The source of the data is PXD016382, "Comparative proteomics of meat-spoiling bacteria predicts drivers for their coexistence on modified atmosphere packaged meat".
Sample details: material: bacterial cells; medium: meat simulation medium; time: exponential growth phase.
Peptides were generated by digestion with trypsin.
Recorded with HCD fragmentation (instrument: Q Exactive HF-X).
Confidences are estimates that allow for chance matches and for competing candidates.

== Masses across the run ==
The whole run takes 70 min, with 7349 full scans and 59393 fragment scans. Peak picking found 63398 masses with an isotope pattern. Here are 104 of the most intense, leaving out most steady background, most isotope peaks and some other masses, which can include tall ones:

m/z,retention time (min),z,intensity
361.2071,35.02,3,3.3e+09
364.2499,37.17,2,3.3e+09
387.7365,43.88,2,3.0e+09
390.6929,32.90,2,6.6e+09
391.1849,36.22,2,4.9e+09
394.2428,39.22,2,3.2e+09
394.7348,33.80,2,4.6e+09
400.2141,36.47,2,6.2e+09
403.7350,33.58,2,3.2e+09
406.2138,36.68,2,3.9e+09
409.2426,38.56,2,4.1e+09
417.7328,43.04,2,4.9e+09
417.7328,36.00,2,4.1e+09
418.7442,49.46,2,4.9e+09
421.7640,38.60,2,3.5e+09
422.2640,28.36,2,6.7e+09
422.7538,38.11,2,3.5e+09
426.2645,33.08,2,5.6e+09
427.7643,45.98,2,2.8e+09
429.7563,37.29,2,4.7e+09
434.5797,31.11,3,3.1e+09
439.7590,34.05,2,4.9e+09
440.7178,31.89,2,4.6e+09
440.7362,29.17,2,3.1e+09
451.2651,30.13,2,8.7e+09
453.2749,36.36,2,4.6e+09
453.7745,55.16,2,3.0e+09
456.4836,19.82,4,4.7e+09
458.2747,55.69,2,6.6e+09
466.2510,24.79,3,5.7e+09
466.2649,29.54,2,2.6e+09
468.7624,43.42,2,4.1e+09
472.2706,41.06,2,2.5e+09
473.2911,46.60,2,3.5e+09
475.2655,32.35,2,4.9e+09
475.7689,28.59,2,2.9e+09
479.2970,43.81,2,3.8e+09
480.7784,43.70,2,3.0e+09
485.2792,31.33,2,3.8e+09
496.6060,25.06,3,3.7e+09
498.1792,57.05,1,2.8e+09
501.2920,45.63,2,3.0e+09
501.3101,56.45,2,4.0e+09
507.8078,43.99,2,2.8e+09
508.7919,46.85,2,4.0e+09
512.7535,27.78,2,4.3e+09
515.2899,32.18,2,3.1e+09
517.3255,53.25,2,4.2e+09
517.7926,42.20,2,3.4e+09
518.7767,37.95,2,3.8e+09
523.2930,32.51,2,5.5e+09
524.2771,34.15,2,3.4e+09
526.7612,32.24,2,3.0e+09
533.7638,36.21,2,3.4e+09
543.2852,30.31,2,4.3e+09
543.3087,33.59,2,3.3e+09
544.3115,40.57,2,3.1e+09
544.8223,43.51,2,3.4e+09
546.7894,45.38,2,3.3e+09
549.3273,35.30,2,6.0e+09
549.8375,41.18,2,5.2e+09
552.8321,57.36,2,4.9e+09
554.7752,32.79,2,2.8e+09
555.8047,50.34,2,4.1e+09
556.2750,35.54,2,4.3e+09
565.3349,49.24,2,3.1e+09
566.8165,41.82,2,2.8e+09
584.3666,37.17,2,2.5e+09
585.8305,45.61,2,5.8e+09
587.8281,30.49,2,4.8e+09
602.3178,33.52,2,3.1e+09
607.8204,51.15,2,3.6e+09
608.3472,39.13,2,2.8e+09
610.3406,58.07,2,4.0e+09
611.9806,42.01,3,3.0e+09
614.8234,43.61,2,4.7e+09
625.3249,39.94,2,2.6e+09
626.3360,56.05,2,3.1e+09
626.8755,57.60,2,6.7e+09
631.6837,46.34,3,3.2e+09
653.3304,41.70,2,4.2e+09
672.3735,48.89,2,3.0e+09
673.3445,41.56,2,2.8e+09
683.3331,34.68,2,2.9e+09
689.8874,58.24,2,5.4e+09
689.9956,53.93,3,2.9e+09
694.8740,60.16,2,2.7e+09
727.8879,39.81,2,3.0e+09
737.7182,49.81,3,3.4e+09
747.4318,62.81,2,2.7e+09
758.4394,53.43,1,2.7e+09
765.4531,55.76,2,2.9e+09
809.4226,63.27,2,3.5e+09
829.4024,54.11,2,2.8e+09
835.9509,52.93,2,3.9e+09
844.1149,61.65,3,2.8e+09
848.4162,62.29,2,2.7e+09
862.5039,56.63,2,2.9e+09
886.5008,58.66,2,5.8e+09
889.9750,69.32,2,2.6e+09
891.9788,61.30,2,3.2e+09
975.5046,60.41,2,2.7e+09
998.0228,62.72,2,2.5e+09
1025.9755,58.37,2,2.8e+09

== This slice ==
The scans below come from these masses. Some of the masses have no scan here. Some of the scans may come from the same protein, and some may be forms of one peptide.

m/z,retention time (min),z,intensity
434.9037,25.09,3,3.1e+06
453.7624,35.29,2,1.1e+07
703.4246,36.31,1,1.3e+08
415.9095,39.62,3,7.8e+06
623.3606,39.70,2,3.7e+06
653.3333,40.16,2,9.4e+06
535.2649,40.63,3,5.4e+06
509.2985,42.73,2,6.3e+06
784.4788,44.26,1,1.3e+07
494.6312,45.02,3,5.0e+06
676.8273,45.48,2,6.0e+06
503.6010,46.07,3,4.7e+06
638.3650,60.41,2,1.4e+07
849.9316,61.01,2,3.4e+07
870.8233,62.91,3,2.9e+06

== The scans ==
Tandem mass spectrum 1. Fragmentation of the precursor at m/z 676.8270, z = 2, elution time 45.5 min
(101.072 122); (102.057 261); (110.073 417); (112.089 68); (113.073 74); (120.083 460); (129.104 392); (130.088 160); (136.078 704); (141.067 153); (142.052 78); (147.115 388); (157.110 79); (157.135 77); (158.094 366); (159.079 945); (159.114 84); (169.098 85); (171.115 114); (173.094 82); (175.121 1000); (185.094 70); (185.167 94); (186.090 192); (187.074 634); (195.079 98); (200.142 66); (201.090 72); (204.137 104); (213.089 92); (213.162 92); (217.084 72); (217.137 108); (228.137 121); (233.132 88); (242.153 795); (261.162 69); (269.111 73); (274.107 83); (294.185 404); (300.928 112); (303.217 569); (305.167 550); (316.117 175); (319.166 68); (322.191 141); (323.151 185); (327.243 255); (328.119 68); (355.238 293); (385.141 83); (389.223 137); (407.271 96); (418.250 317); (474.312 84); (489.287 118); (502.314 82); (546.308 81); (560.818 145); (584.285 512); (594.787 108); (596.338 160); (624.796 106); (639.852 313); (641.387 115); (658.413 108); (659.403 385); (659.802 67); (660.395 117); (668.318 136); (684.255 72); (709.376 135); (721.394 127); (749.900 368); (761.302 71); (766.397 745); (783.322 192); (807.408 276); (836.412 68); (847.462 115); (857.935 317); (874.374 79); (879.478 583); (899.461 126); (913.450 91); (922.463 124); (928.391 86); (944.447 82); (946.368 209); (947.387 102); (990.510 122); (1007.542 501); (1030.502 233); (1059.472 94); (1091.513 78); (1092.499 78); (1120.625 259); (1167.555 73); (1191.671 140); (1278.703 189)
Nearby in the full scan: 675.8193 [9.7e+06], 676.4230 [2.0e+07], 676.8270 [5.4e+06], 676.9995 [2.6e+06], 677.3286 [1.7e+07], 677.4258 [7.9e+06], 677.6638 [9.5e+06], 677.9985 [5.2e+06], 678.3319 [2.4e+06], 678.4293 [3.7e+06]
Top hit: NAHMDDVYLFK (almost certain)
Peak labels: {"136.08": "Imm-Y", "584.29": "y9(2+)", "120.08": "Imm-F", "110.07": "Imm-H", "294.19": "y2", "129.10": "y1-H2O", "147.12": "y1", "158.09": "a2", "1030.50": "y8", "783.32": "b7", "186.09": "b2", "323.15": "b3", "130.09": "y1-NH3", "668.32": "precursor-NH3(2+)", "899.46": "y7", "407.27": "y3", "1059.47": "b9", "1167.56": "y9", "684.26": "b6"}
Likely also present: NAETDGYSALQLGYQDKR (3+, m/z 677.00): y1 175.12, y2 303.22, y4 546.31, y5 709.38, y6 766.40, y7 879.48, y8 1007.54, y9 1120.63, y11 1278.70

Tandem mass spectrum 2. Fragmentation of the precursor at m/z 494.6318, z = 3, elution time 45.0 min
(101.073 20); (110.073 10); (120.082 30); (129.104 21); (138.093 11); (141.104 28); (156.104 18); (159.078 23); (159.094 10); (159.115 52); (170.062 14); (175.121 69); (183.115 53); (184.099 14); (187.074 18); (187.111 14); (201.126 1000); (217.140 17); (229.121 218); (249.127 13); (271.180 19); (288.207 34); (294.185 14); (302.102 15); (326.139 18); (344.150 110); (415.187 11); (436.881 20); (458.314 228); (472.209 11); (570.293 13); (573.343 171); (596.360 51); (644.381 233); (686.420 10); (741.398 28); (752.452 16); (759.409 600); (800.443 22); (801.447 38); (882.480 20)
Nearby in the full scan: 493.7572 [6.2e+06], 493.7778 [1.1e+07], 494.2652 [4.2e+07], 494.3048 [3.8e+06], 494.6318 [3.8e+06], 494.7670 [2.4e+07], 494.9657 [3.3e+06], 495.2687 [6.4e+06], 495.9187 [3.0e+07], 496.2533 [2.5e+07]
Top hit: GAQALIFGKPIPNR (about even)
Peak labels: {"175.12": "y1", "596.36": "y5", "120.08": "Imm-F", "741.40": "b8-NH3", "101.07": "a2"}

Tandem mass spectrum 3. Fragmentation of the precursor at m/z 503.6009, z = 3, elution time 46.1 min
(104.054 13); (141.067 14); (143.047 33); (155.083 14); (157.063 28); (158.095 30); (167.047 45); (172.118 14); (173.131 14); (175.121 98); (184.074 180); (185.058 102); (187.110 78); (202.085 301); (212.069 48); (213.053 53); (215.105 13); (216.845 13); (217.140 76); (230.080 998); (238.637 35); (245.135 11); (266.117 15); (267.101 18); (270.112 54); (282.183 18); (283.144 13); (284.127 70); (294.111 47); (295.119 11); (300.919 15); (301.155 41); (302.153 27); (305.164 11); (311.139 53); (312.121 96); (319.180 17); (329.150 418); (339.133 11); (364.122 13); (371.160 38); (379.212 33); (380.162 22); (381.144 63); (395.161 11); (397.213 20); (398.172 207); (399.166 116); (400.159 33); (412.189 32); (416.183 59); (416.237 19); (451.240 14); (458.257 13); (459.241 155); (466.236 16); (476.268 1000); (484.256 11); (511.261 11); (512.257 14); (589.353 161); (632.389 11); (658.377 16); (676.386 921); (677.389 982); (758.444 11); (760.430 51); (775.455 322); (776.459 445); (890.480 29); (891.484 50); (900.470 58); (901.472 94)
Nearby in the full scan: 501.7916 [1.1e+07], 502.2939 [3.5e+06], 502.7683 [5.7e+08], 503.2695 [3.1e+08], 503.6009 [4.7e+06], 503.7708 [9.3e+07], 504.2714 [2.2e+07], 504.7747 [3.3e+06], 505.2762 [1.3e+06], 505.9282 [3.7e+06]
Top hit: unidentified

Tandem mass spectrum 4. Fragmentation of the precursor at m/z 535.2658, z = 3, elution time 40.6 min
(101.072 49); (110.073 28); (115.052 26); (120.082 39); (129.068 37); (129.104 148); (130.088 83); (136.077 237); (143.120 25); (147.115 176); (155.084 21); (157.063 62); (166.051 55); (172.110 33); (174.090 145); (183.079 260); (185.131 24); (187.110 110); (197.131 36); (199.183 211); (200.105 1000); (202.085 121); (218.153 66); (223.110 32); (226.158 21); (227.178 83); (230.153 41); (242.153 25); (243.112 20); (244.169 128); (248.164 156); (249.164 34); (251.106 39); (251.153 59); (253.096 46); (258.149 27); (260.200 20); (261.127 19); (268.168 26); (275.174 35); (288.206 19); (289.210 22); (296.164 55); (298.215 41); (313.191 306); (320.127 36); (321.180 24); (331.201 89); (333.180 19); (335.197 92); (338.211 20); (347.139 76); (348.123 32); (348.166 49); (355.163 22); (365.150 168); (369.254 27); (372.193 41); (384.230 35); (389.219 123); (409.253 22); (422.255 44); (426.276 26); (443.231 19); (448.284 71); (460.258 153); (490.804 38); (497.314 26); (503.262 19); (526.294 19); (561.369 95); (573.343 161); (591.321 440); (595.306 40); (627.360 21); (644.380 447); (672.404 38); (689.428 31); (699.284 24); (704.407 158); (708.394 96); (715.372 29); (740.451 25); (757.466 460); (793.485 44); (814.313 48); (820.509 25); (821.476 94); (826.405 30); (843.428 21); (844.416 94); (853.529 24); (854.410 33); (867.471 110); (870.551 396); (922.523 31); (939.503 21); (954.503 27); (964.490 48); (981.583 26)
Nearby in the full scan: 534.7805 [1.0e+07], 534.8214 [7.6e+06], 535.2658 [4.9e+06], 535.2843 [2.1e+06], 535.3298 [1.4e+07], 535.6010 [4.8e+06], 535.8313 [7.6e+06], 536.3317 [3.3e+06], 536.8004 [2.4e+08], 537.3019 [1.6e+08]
Top hit: LHDMSDDTQLLSTK (highly likely)
Peak labels: {"147.12": "y1", "248.16": "y2", "129.10": "y1-H2O", "561.37": "y5", "335.20": "y3", "130.09": "y1-NH3", "448.28": "y4", "251.15": "b2", "101.07": "Imm-Q", "814.31": "b7", "230.15": "y2-H2O", "672.40": "y6-NH3", "689.43": "y6", "110.07": "Imm-H", "699.28": "b6"}
Likely also present: AQIIALANQK (2+, m/z 535.33): b2 200.11, y2 275.17, b3 313.19, y3 389.22, b4 426.28, y4 460.26, b5 497.31, y5 573.34, y6 644.38, y7 757.47, y8 870.55

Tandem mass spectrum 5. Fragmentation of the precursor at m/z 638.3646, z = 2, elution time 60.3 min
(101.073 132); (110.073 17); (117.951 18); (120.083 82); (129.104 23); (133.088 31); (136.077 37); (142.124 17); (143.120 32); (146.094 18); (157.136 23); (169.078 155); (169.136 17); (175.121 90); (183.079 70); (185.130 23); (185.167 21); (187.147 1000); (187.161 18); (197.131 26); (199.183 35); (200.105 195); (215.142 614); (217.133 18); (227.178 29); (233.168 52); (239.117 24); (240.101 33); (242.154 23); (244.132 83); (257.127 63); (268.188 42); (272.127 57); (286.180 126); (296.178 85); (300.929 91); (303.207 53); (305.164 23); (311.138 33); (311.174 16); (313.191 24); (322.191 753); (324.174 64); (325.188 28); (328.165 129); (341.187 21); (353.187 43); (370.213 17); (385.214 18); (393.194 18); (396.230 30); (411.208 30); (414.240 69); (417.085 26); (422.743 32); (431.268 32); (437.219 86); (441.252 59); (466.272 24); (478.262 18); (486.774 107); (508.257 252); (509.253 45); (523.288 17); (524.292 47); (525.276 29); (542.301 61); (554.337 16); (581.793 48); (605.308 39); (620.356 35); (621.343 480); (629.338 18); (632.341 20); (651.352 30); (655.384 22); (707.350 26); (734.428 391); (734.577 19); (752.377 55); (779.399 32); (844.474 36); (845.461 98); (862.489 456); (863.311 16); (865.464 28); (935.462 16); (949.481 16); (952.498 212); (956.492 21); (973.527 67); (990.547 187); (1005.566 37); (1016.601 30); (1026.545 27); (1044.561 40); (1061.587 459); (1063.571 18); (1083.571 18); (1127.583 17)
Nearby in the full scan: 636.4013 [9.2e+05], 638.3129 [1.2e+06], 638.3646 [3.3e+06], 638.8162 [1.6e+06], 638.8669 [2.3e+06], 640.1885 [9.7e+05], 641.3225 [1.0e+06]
Top hit: TLAQQIIADFR (almost certain)
Peak labels: {"187.15": "a2", "322.19": "y2", "215.14": "b2", "621.34": "y5", "1061.59": "y9", "862.49": "y7", "734.43": "y6", "508.26": "y4", "200.11": "internal-AQ", "990.55": "y8", "101.07": "Imm-Q", "328.17": "internal-AQQ", "286.18": "b3", "486.77": "y8-H2O(2+)", "845.46": "y7-NH3", "175.12": "y1", "437.22": "y3", "120.08": "Imm-F", "414.24": "b4", "973.53": "y8-NH3", "257.13": "internal-QQ", "542.30": "b5", "441.25": "internal-LAQQ", "524.29": "b5-H2O", "1044.56": "y9-NH3", "844.47": "y7-H2O", "199.18": "internal-II-CO", "422.74": "y7-H2O(2+)", "396.23": "b4-H2O", "227.18": "internal-II", "525.28": "b5-NH3", "197.13": "b2-H2O", "313.19": "internal-LAQ", "305.16": "y2-NH3", "242.15": "internal-QI", "185.13": "internal-LA", "157.14": "internal-LA-CO", "655.38": "b6", "370.21": "internal-QQI", "311.17": "y5(2+)"}

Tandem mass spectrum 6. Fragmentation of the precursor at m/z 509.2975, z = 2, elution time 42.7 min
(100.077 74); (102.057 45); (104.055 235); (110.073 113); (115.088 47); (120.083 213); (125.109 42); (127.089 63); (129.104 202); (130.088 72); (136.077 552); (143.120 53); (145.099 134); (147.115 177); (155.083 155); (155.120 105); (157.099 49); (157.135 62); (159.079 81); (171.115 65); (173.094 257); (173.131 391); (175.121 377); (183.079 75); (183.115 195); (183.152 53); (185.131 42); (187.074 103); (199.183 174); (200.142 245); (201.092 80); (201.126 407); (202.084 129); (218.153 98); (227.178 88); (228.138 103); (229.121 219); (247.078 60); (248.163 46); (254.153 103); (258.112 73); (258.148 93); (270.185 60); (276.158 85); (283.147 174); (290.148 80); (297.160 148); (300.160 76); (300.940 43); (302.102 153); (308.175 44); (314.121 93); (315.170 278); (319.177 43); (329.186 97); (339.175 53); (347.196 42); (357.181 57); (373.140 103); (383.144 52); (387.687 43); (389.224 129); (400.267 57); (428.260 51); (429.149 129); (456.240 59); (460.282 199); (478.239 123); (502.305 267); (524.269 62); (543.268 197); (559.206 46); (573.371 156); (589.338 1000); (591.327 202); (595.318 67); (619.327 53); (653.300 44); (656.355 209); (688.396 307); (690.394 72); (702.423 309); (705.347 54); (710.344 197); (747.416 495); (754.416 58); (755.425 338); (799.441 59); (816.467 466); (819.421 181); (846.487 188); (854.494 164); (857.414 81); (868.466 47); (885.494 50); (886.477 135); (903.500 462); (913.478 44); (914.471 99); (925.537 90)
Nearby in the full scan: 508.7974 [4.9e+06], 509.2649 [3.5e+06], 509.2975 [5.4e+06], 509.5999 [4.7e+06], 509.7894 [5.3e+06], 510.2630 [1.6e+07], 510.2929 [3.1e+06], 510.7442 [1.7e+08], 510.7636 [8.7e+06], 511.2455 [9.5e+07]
Top hit: LSNLSLVDR picked at isotope +1 (almost certain)
Peak labels: {"589.34": "y5", "816.47": "y7", "903.50": "y8", "201.13": "b2", "173.13": "a2", "175.12": "y1", "702.42": "y6", "315.17": "b3", "502.31": "y4", "183.12": "b2-H2O", "297.16": "b3-H2O", "886.48": "y8-NH3", "290.15": "y2", "799.44": "y7-NH3", "428.26": "b4", "885.49": "y8-H2O"}

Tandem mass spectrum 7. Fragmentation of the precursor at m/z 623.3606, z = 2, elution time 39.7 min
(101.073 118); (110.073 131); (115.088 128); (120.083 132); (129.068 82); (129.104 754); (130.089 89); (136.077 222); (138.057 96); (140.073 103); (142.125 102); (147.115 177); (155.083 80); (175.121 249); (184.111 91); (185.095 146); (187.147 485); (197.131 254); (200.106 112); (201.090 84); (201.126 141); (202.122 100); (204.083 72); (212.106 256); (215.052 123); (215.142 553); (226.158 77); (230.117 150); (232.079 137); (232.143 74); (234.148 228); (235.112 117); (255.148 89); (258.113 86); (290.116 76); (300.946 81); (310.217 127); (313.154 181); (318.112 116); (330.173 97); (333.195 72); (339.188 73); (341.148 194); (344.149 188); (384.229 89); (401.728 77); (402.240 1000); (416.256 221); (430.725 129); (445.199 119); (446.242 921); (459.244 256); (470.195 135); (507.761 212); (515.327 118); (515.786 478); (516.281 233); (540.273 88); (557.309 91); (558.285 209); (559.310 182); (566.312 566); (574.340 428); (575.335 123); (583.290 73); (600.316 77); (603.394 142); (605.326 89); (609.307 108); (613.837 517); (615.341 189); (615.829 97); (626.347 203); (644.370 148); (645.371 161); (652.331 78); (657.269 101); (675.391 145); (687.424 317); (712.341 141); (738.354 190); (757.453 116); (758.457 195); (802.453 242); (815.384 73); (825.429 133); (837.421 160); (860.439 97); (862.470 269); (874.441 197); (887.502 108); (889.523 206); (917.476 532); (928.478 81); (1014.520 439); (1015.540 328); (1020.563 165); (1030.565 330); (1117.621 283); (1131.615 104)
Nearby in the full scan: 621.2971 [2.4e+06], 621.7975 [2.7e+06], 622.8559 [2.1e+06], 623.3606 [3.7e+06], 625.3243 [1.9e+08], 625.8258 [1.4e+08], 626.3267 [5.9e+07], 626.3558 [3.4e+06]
Top hit: ITLDDIKPSSR picked at isotope +1 (highly likely)
Peak labels: {"446.24": "y4", "566.31": "y10(2+)", "215.14": "b2", "917.48": "y8", "187.15": "a2", "515.79": "y9(2+)", "574.34": "y5", "1030.57": "y9", "687.42": "y6", "459.24": "y8(2+)", "197.13": "b2-H2O", "175.12": "y1", "802.45": "y7", "558.29": "b5", "344.15": "internal-LDD", "310.22": "b3-H2O", "445.20": "internal-TLDD", "1131.62": "y10", "330.17": "internal-TLD", "557.31": "y5-NH3", "540.27": "b5-H2O", "401.73": "y7(2+)"}

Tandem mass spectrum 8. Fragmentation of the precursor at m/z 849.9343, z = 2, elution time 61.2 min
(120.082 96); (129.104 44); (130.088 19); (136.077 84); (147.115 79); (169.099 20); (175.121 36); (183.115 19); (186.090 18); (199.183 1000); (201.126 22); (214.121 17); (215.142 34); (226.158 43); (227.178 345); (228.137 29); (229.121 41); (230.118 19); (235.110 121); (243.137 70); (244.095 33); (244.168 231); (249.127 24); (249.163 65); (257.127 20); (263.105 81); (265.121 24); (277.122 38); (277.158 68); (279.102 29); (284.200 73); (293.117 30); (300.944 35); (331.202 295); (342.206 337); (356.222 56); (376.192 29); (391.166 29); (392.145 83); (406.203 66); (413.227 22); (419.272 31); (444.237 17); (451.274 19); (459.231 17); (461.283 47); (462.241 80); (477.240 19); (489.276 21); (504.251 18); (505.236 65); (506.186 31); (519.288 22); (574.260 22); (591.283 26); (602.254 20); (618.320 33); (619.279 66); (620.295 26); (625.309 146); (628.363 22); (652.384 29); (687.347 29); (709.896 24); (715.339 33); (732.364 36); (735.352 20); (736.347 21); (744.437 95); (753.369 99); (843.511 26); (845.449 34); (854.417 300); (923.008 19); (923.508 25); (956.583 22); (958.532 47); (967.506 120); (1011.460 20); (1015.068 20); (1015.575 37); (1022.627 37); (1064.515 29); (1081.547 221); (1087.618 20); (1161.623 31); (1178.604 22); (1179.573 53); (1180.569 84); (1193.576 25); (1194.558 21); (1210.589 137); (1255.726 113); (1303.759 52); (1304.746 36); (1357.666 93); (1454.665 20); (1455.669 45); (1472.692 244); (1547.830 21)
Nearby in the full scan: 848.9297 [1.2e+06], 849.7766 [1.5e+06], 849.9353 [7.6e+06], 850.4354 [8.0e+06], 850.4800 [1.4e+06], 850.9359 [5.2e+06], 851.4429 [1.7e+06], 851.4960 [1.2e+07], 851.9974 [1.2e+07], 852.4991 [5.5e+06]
Top hit: LIDFENLTQYMSPK (almost certain)
Peak labels: {"199.18": "a2", "227.18": "b2", "342.21": "b3", "854.42": "y7", "331.20": "y3", "1472.69": "y12", "244.17": "y2", "1081.55": "y9", "625.31": "y5", "1210.59": "y10", "235.11": "internal-DF-CO", "967.51": "y8", "753.37": "y6", "120.08": "Imm-F", "1357.67": "y11", "136.08": "Imm-Y", "263.11": "internal-DF", "462.24": "y4", "147.12": "y1", "505.24": "internal-IDFE", "461.28": "a4", "1455.67": "y12-NH3", "129.10": "y1-H2O", "226.16": "y2-H2O", "229.12": "internal-ID", "277.12": "internal-FE", "732.36": "b6", "215.14": "internal-LT", "845.45": "b7", "618.32": "b5", "715.34": "b6-NH3", "244.10": "internal-EN", "1064.52": "y9-NH3", "228.14": "internal-NL", "391.17": "internal-FEN", "376.19": "internal-IDF", "1193.58": "y10-NH3", "249.13": "internal-FE-CO", "201.13": "internal-ID-CO", "489.28": "b4", "736.35": "y6-NH3", "735.35": "y6-H2O", "130.09": "y1-NH3", "230.12": "internal-TQ", "504.25": "internal-FENL", "444.24": "y4-H2O"}

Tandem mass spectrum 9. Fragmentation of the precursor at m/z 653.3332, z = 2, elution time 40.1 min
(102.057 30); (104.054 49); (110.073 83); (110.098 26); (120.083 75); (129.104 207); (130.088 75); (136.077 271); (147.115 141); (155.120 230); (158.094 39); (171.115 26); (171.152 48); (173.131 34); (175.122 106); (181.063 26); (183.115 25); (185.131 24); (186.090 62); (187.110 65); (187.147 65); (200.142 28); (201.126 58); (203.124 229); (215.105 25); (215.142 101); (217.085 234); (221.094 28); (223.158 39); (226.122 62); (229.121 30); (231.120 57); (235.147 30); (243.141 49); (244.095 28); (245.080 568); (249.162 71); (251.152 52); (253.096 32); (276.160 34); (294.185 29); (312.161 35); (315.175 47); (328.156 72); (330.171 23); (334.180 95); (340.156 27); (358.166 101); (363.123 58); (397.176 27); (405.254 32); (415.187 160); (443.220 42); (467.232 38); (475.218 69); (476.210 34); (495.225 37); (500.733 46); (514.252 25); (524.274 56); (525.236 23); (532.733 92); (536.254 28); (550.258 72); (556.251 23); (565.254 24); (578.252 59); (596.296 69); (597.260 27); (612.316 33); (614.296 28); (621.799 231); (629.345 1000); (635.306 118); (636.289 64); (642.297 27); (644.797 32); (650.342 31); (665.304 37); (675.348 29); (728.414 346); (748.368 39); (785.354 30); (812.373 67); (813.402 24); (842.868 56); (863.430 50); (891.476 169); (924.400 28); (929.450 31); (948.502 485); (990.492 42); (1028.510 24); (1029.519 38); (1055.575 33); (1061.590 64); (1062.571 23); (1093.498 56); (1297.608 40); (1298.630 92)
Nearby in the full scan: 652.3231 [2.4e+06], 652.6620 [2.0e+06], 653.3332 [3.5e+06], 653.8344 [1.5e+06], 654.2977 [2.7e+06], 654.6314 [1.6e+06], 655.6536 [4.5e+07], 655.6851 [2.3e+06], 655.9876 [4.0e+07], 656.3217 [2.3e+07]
Top hit: DELGYVPNTAAR (almost certain)
Peak labels: {"629.35": "y6", "245.08": "b2", "948.50": "y9", "728.41": "y7", "136.08": "Imm-Y", "217.09": "a2", "891.48": "y8", "415.19": "b4", "175.12": "y1", "358.17": "b3", "334.18": "internal-LGY", "550.26": "a5", "1061.59": "y10", "578.25": "b5", "315.18": "y6(2+)", "158.09": "y1-NH3", "612.32": "y6-NH3", "102.06": "Imm-E", "221.09": "internal-GY", "397.18": "b4-H2O", "340.16": "b3-H2O", "171.12": "internal-LG", "330.17": "a3"}

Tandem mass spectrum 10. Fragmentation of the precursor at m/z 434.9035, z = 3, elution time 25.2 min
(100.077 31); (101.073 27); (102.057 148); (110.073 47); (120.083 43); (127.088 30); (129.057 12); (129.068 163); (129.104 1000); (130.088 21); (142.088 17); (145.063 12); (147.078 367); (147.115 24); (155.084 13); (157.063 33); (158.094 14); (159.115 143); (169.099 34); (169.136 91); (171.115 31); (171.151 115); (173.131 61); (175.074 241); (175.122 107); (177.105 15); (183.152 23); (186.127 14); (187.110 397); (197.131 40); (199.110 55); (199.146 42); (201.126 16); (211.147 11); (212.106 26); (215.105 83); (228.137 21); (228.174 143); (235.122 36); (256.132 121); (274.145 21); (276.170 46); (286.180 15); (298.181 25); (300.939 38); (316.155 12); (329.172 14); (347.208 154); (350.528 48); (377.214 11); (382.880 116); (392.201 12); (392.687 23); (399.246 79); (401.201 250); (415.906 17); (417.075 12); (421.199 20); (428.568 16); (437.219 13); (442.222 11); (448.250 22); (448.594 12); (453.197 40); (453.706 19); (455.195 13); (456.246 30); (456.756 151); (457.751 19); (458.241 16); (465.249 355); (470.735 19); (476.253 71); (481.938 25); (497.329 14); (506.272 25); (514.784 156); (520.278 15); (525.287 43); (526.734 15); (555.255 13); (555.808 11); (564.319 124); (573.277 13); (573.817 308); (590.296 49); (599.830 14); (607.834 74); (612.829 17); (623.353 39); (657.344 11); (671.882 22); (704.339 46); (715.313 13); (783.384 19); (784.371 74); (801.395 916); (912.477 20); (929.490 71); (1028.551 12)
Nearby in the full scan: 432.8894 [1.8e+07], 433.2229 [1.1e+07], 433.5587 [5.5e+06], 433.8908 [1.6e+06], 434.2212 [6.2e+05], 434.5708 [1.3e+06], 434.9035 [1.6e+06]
Top hit: none found

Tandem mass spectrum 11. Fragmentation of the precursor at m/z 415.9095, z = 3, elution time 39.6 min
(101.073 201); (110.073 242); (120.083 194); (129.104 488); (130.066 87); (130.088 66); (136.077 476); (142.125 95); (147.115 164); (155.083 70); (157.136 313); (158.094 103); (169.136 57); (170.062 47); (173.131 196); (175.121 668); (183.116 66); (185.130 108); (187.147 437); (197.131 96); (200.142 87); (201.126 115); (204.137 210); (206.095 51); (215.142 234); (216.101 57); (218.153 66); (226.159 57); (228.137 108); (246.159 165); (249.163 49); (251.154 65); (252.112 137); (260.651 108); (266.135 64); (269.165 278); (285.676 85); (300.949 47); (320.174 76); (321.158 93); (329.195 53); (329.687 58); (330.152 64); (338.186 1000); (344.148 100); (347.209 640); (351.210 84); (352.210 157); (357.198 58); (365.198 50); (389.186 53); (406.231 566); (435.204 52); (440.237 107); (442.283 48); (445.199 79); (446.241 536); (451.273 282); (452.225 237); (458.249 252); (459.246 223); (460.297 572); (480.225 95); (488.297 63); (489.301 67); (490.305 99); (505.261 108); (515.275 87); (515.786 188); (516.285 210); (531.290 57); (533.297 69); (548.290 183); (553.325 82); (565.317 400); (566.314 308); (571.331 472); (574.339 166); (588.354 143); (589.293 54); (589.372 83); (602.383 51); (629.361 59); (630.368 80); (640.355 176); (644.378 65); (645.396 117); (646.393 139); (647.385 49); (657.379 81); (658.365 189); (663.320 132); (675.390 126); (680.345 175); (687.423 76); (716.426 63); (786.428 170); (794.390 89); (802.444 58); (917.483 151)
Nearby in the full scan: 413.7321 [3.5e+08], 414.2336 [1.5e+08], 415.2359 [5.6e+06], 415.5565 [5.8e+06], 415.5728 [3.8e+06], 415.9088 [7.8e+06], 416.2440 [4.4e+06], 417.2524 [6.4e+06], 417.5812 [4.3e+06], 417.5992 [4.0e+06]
Top hit: KPMTLSQLTAR (almost certain)
Peak labels: {"175.12": "y1", "347.21": "y3", "460.30": "y4", "571.33": "b5", "458.25": "b4", "101.07": "Imm-Q", "658.37": "b6", "640.36": "b6-H2O", "786.43": "b7", "246.16": "y2", "588.35": "y5", "675.39": "y6", "440.24": "b4-H2O", "158.09": "y1-NH3", "285.68": "y5-H2O(2+)", "553.33": "b5-H2O", "657.38": "y6-H2O", "630.37": "a6", "330.15": "internal-PMT", "357.20": "b3", "329.69": "b6(2+)", "226.16": "b2", "329.20": "y3-H2O", "442.28": "y4-H2O"}
Likely also present: SLHNLDNLYR (3+, m/z 415.56): b2 201.13, b3 338.19, y3 451.27, b5 565.32, b6 680.35, b7 794.39

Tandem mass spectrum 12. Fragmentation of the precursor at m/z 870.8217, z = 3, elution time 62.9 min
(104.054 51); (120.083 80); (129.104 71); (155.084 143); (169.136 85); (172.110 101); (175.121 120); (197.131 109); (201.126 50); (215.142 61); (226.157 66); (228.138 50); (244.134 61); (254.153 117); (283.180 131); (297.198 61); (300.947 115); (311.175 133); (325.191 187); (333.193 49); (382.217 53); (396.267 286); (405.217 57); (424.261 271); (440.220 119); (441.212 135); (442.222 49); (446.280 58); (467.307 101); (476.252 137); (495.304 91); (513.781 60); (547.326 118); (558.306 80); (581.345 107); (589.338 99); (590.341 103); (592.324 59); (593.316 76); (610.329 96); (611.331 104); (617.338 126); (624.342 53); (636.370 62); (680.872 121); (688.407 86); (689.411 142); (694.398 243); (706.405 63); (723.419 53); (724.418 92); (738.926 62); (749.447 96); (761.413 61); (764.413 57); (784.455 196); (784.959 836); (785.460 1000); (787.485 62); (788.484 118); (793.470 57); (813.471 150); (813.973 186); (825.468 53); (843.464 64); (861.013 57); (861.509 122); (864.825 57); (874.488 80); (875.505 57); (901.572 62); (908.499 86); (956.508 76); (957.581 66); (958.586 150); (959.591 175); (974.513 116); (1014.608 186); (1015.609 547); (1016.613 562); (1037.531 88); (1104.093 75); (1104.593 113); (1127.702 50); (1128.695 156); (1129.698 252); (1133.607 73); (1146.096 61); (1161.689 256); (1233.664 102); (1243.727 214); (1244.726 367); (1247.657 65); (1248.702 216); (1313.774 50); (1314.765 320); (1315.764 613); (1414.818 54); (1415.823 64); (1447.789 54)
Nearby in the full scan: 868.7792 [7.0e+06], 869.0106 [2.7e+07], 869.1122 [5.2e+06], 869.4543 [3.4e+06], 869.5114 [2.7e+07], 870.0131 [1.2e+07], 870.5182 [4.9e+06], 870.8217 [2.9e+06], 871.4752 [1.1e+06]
Top hit: RAGFLDTLSTANLSPTTIITSTLSK picked at isotope +2 (more likely than not)
Peak labels: {"1161.69": "y11", "680.87": "b13(2+)", "581.35": "y11(2+)", "749.45": "y7", "120.08": "Imm-F", "874.49": "b8", "558.31": "b11-H2O(2+)", "1133.61": "b11", "129.10": "y1-H2O", "1247.66": "b12", "636.37": "y6"}

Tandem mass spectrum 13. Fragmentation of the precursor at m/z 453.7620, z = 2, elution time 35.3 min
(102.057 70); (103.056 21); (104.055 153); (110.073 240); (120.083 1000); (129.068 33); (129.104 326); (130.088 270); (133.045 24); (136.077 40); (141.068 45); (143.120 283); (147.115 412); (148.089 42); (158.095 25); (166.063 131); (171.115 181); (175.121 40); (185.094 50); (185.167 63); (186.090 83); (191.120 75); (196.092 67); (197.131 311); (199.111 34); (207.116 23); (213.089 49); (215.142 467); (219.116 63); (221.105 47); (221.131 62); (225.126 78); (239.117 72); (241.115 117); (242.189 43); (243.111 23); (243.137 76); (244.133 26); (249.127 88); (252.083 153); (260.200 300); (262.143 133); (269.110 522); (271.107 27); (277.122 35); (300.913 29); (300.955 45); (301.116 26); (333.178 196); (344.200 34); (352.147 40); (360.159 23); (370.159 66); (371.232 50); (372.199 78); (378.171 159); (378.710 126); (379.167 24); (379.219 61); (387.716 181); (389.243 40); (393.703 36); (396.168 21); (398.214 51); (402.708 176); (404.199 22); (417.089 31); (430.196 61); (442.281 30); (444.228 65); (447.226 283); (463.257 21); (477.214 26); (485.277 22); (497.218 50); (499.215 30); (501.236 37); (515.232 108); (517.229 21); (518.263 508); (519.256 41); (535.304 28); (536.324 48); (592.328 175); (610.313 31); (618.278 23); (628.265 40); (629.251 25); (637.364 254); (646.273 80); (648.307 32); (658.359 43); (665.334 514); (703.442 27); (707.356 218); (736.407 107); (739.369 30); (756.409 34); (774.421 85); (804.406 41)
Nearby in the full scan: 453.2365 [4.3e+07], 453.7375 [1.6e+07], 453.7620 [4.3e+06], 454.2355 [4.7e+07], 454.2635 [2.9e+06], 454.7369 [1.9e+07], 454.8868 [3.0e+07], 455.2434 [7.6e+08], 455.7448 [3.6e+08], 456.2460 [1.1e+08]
Top hit: GLAYQNIK (less likely)
Peak labels: {"147.12": "y1", "129.10": "y1-H2O", "260.20": "y2", "143.12": "a2", "130.09": "y1-NH3", "171.12": "b2", "736.41": "y6", "242.19": "y2-H2O", "136.08": "Imm-Y", "485.28": "y4-NH3"}

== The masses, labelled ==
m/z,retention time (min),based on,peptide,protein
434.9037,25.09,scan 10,unknown,-
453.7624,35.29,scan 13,GLAYQNIK (only a guess),"Ribose operon repressor (A0ABM9UZR5), if the peptide is right"
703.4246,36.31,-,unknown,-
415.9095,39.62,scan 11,KPMTLSQLTAR,Uncharacterized protein (A0A9Q3SWJ9)
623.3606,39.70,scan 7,ITLDDIKPSSR picked at isotope +1,ABC transporter ATP-binding protein uup (A0A9Q3SY30)
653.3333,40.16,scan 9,DELGYVPNTAAR,Ribose operon repressor (A0ABM9UZR5)
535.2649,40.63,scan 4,LHDMSDDTQLLSTK,Uncharacterized protein (A0A9Q3SWJ9)
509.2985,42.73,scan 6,LSNLSLVDR picked at isotope +1,PadR family transcriptional regulator (A0A9Q3SX08)
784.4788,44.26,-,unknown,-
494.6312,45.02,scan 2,GAQALIFGKPIPNR (uncertain),"Ribose operon repressor (A0ABM9UZR5), if the peptide is right"
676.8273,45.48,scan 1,NAHMDDVYLFK,PadR family transcriptional regulator (A0A9Q3SX08)
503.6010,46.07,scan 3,unknown,-
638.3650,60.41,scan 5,TLAQQIIADFR,PadR family transcriptional regulator (A0A9Q3SX08)
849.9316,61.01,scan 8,LIDFENLTQYMSPK,Uncharacterized protein (A0A9Q3SWJ9)
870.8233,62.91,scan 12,RAGFLDTLSTANLSPTTIITSTLSK picked at isotope +2 (uncertain),"Ribose operon repressor (A0ABM9UZR5), if the peptide is right"

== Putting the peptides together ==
- Scans 1, 5 and 6: 3 peptides of PadR family transcriptional regulator (C122C_1173, A0A9Q3SX08). These scans cover residues 87-117 of its 173 residues.
- Scans 4, 8 and 11: 3 peptides of Uncharacterized protein (C122C_0545, A0A9Q3SWJ9). These scans cover residues 3-16 and 49-73 of its 94 residues.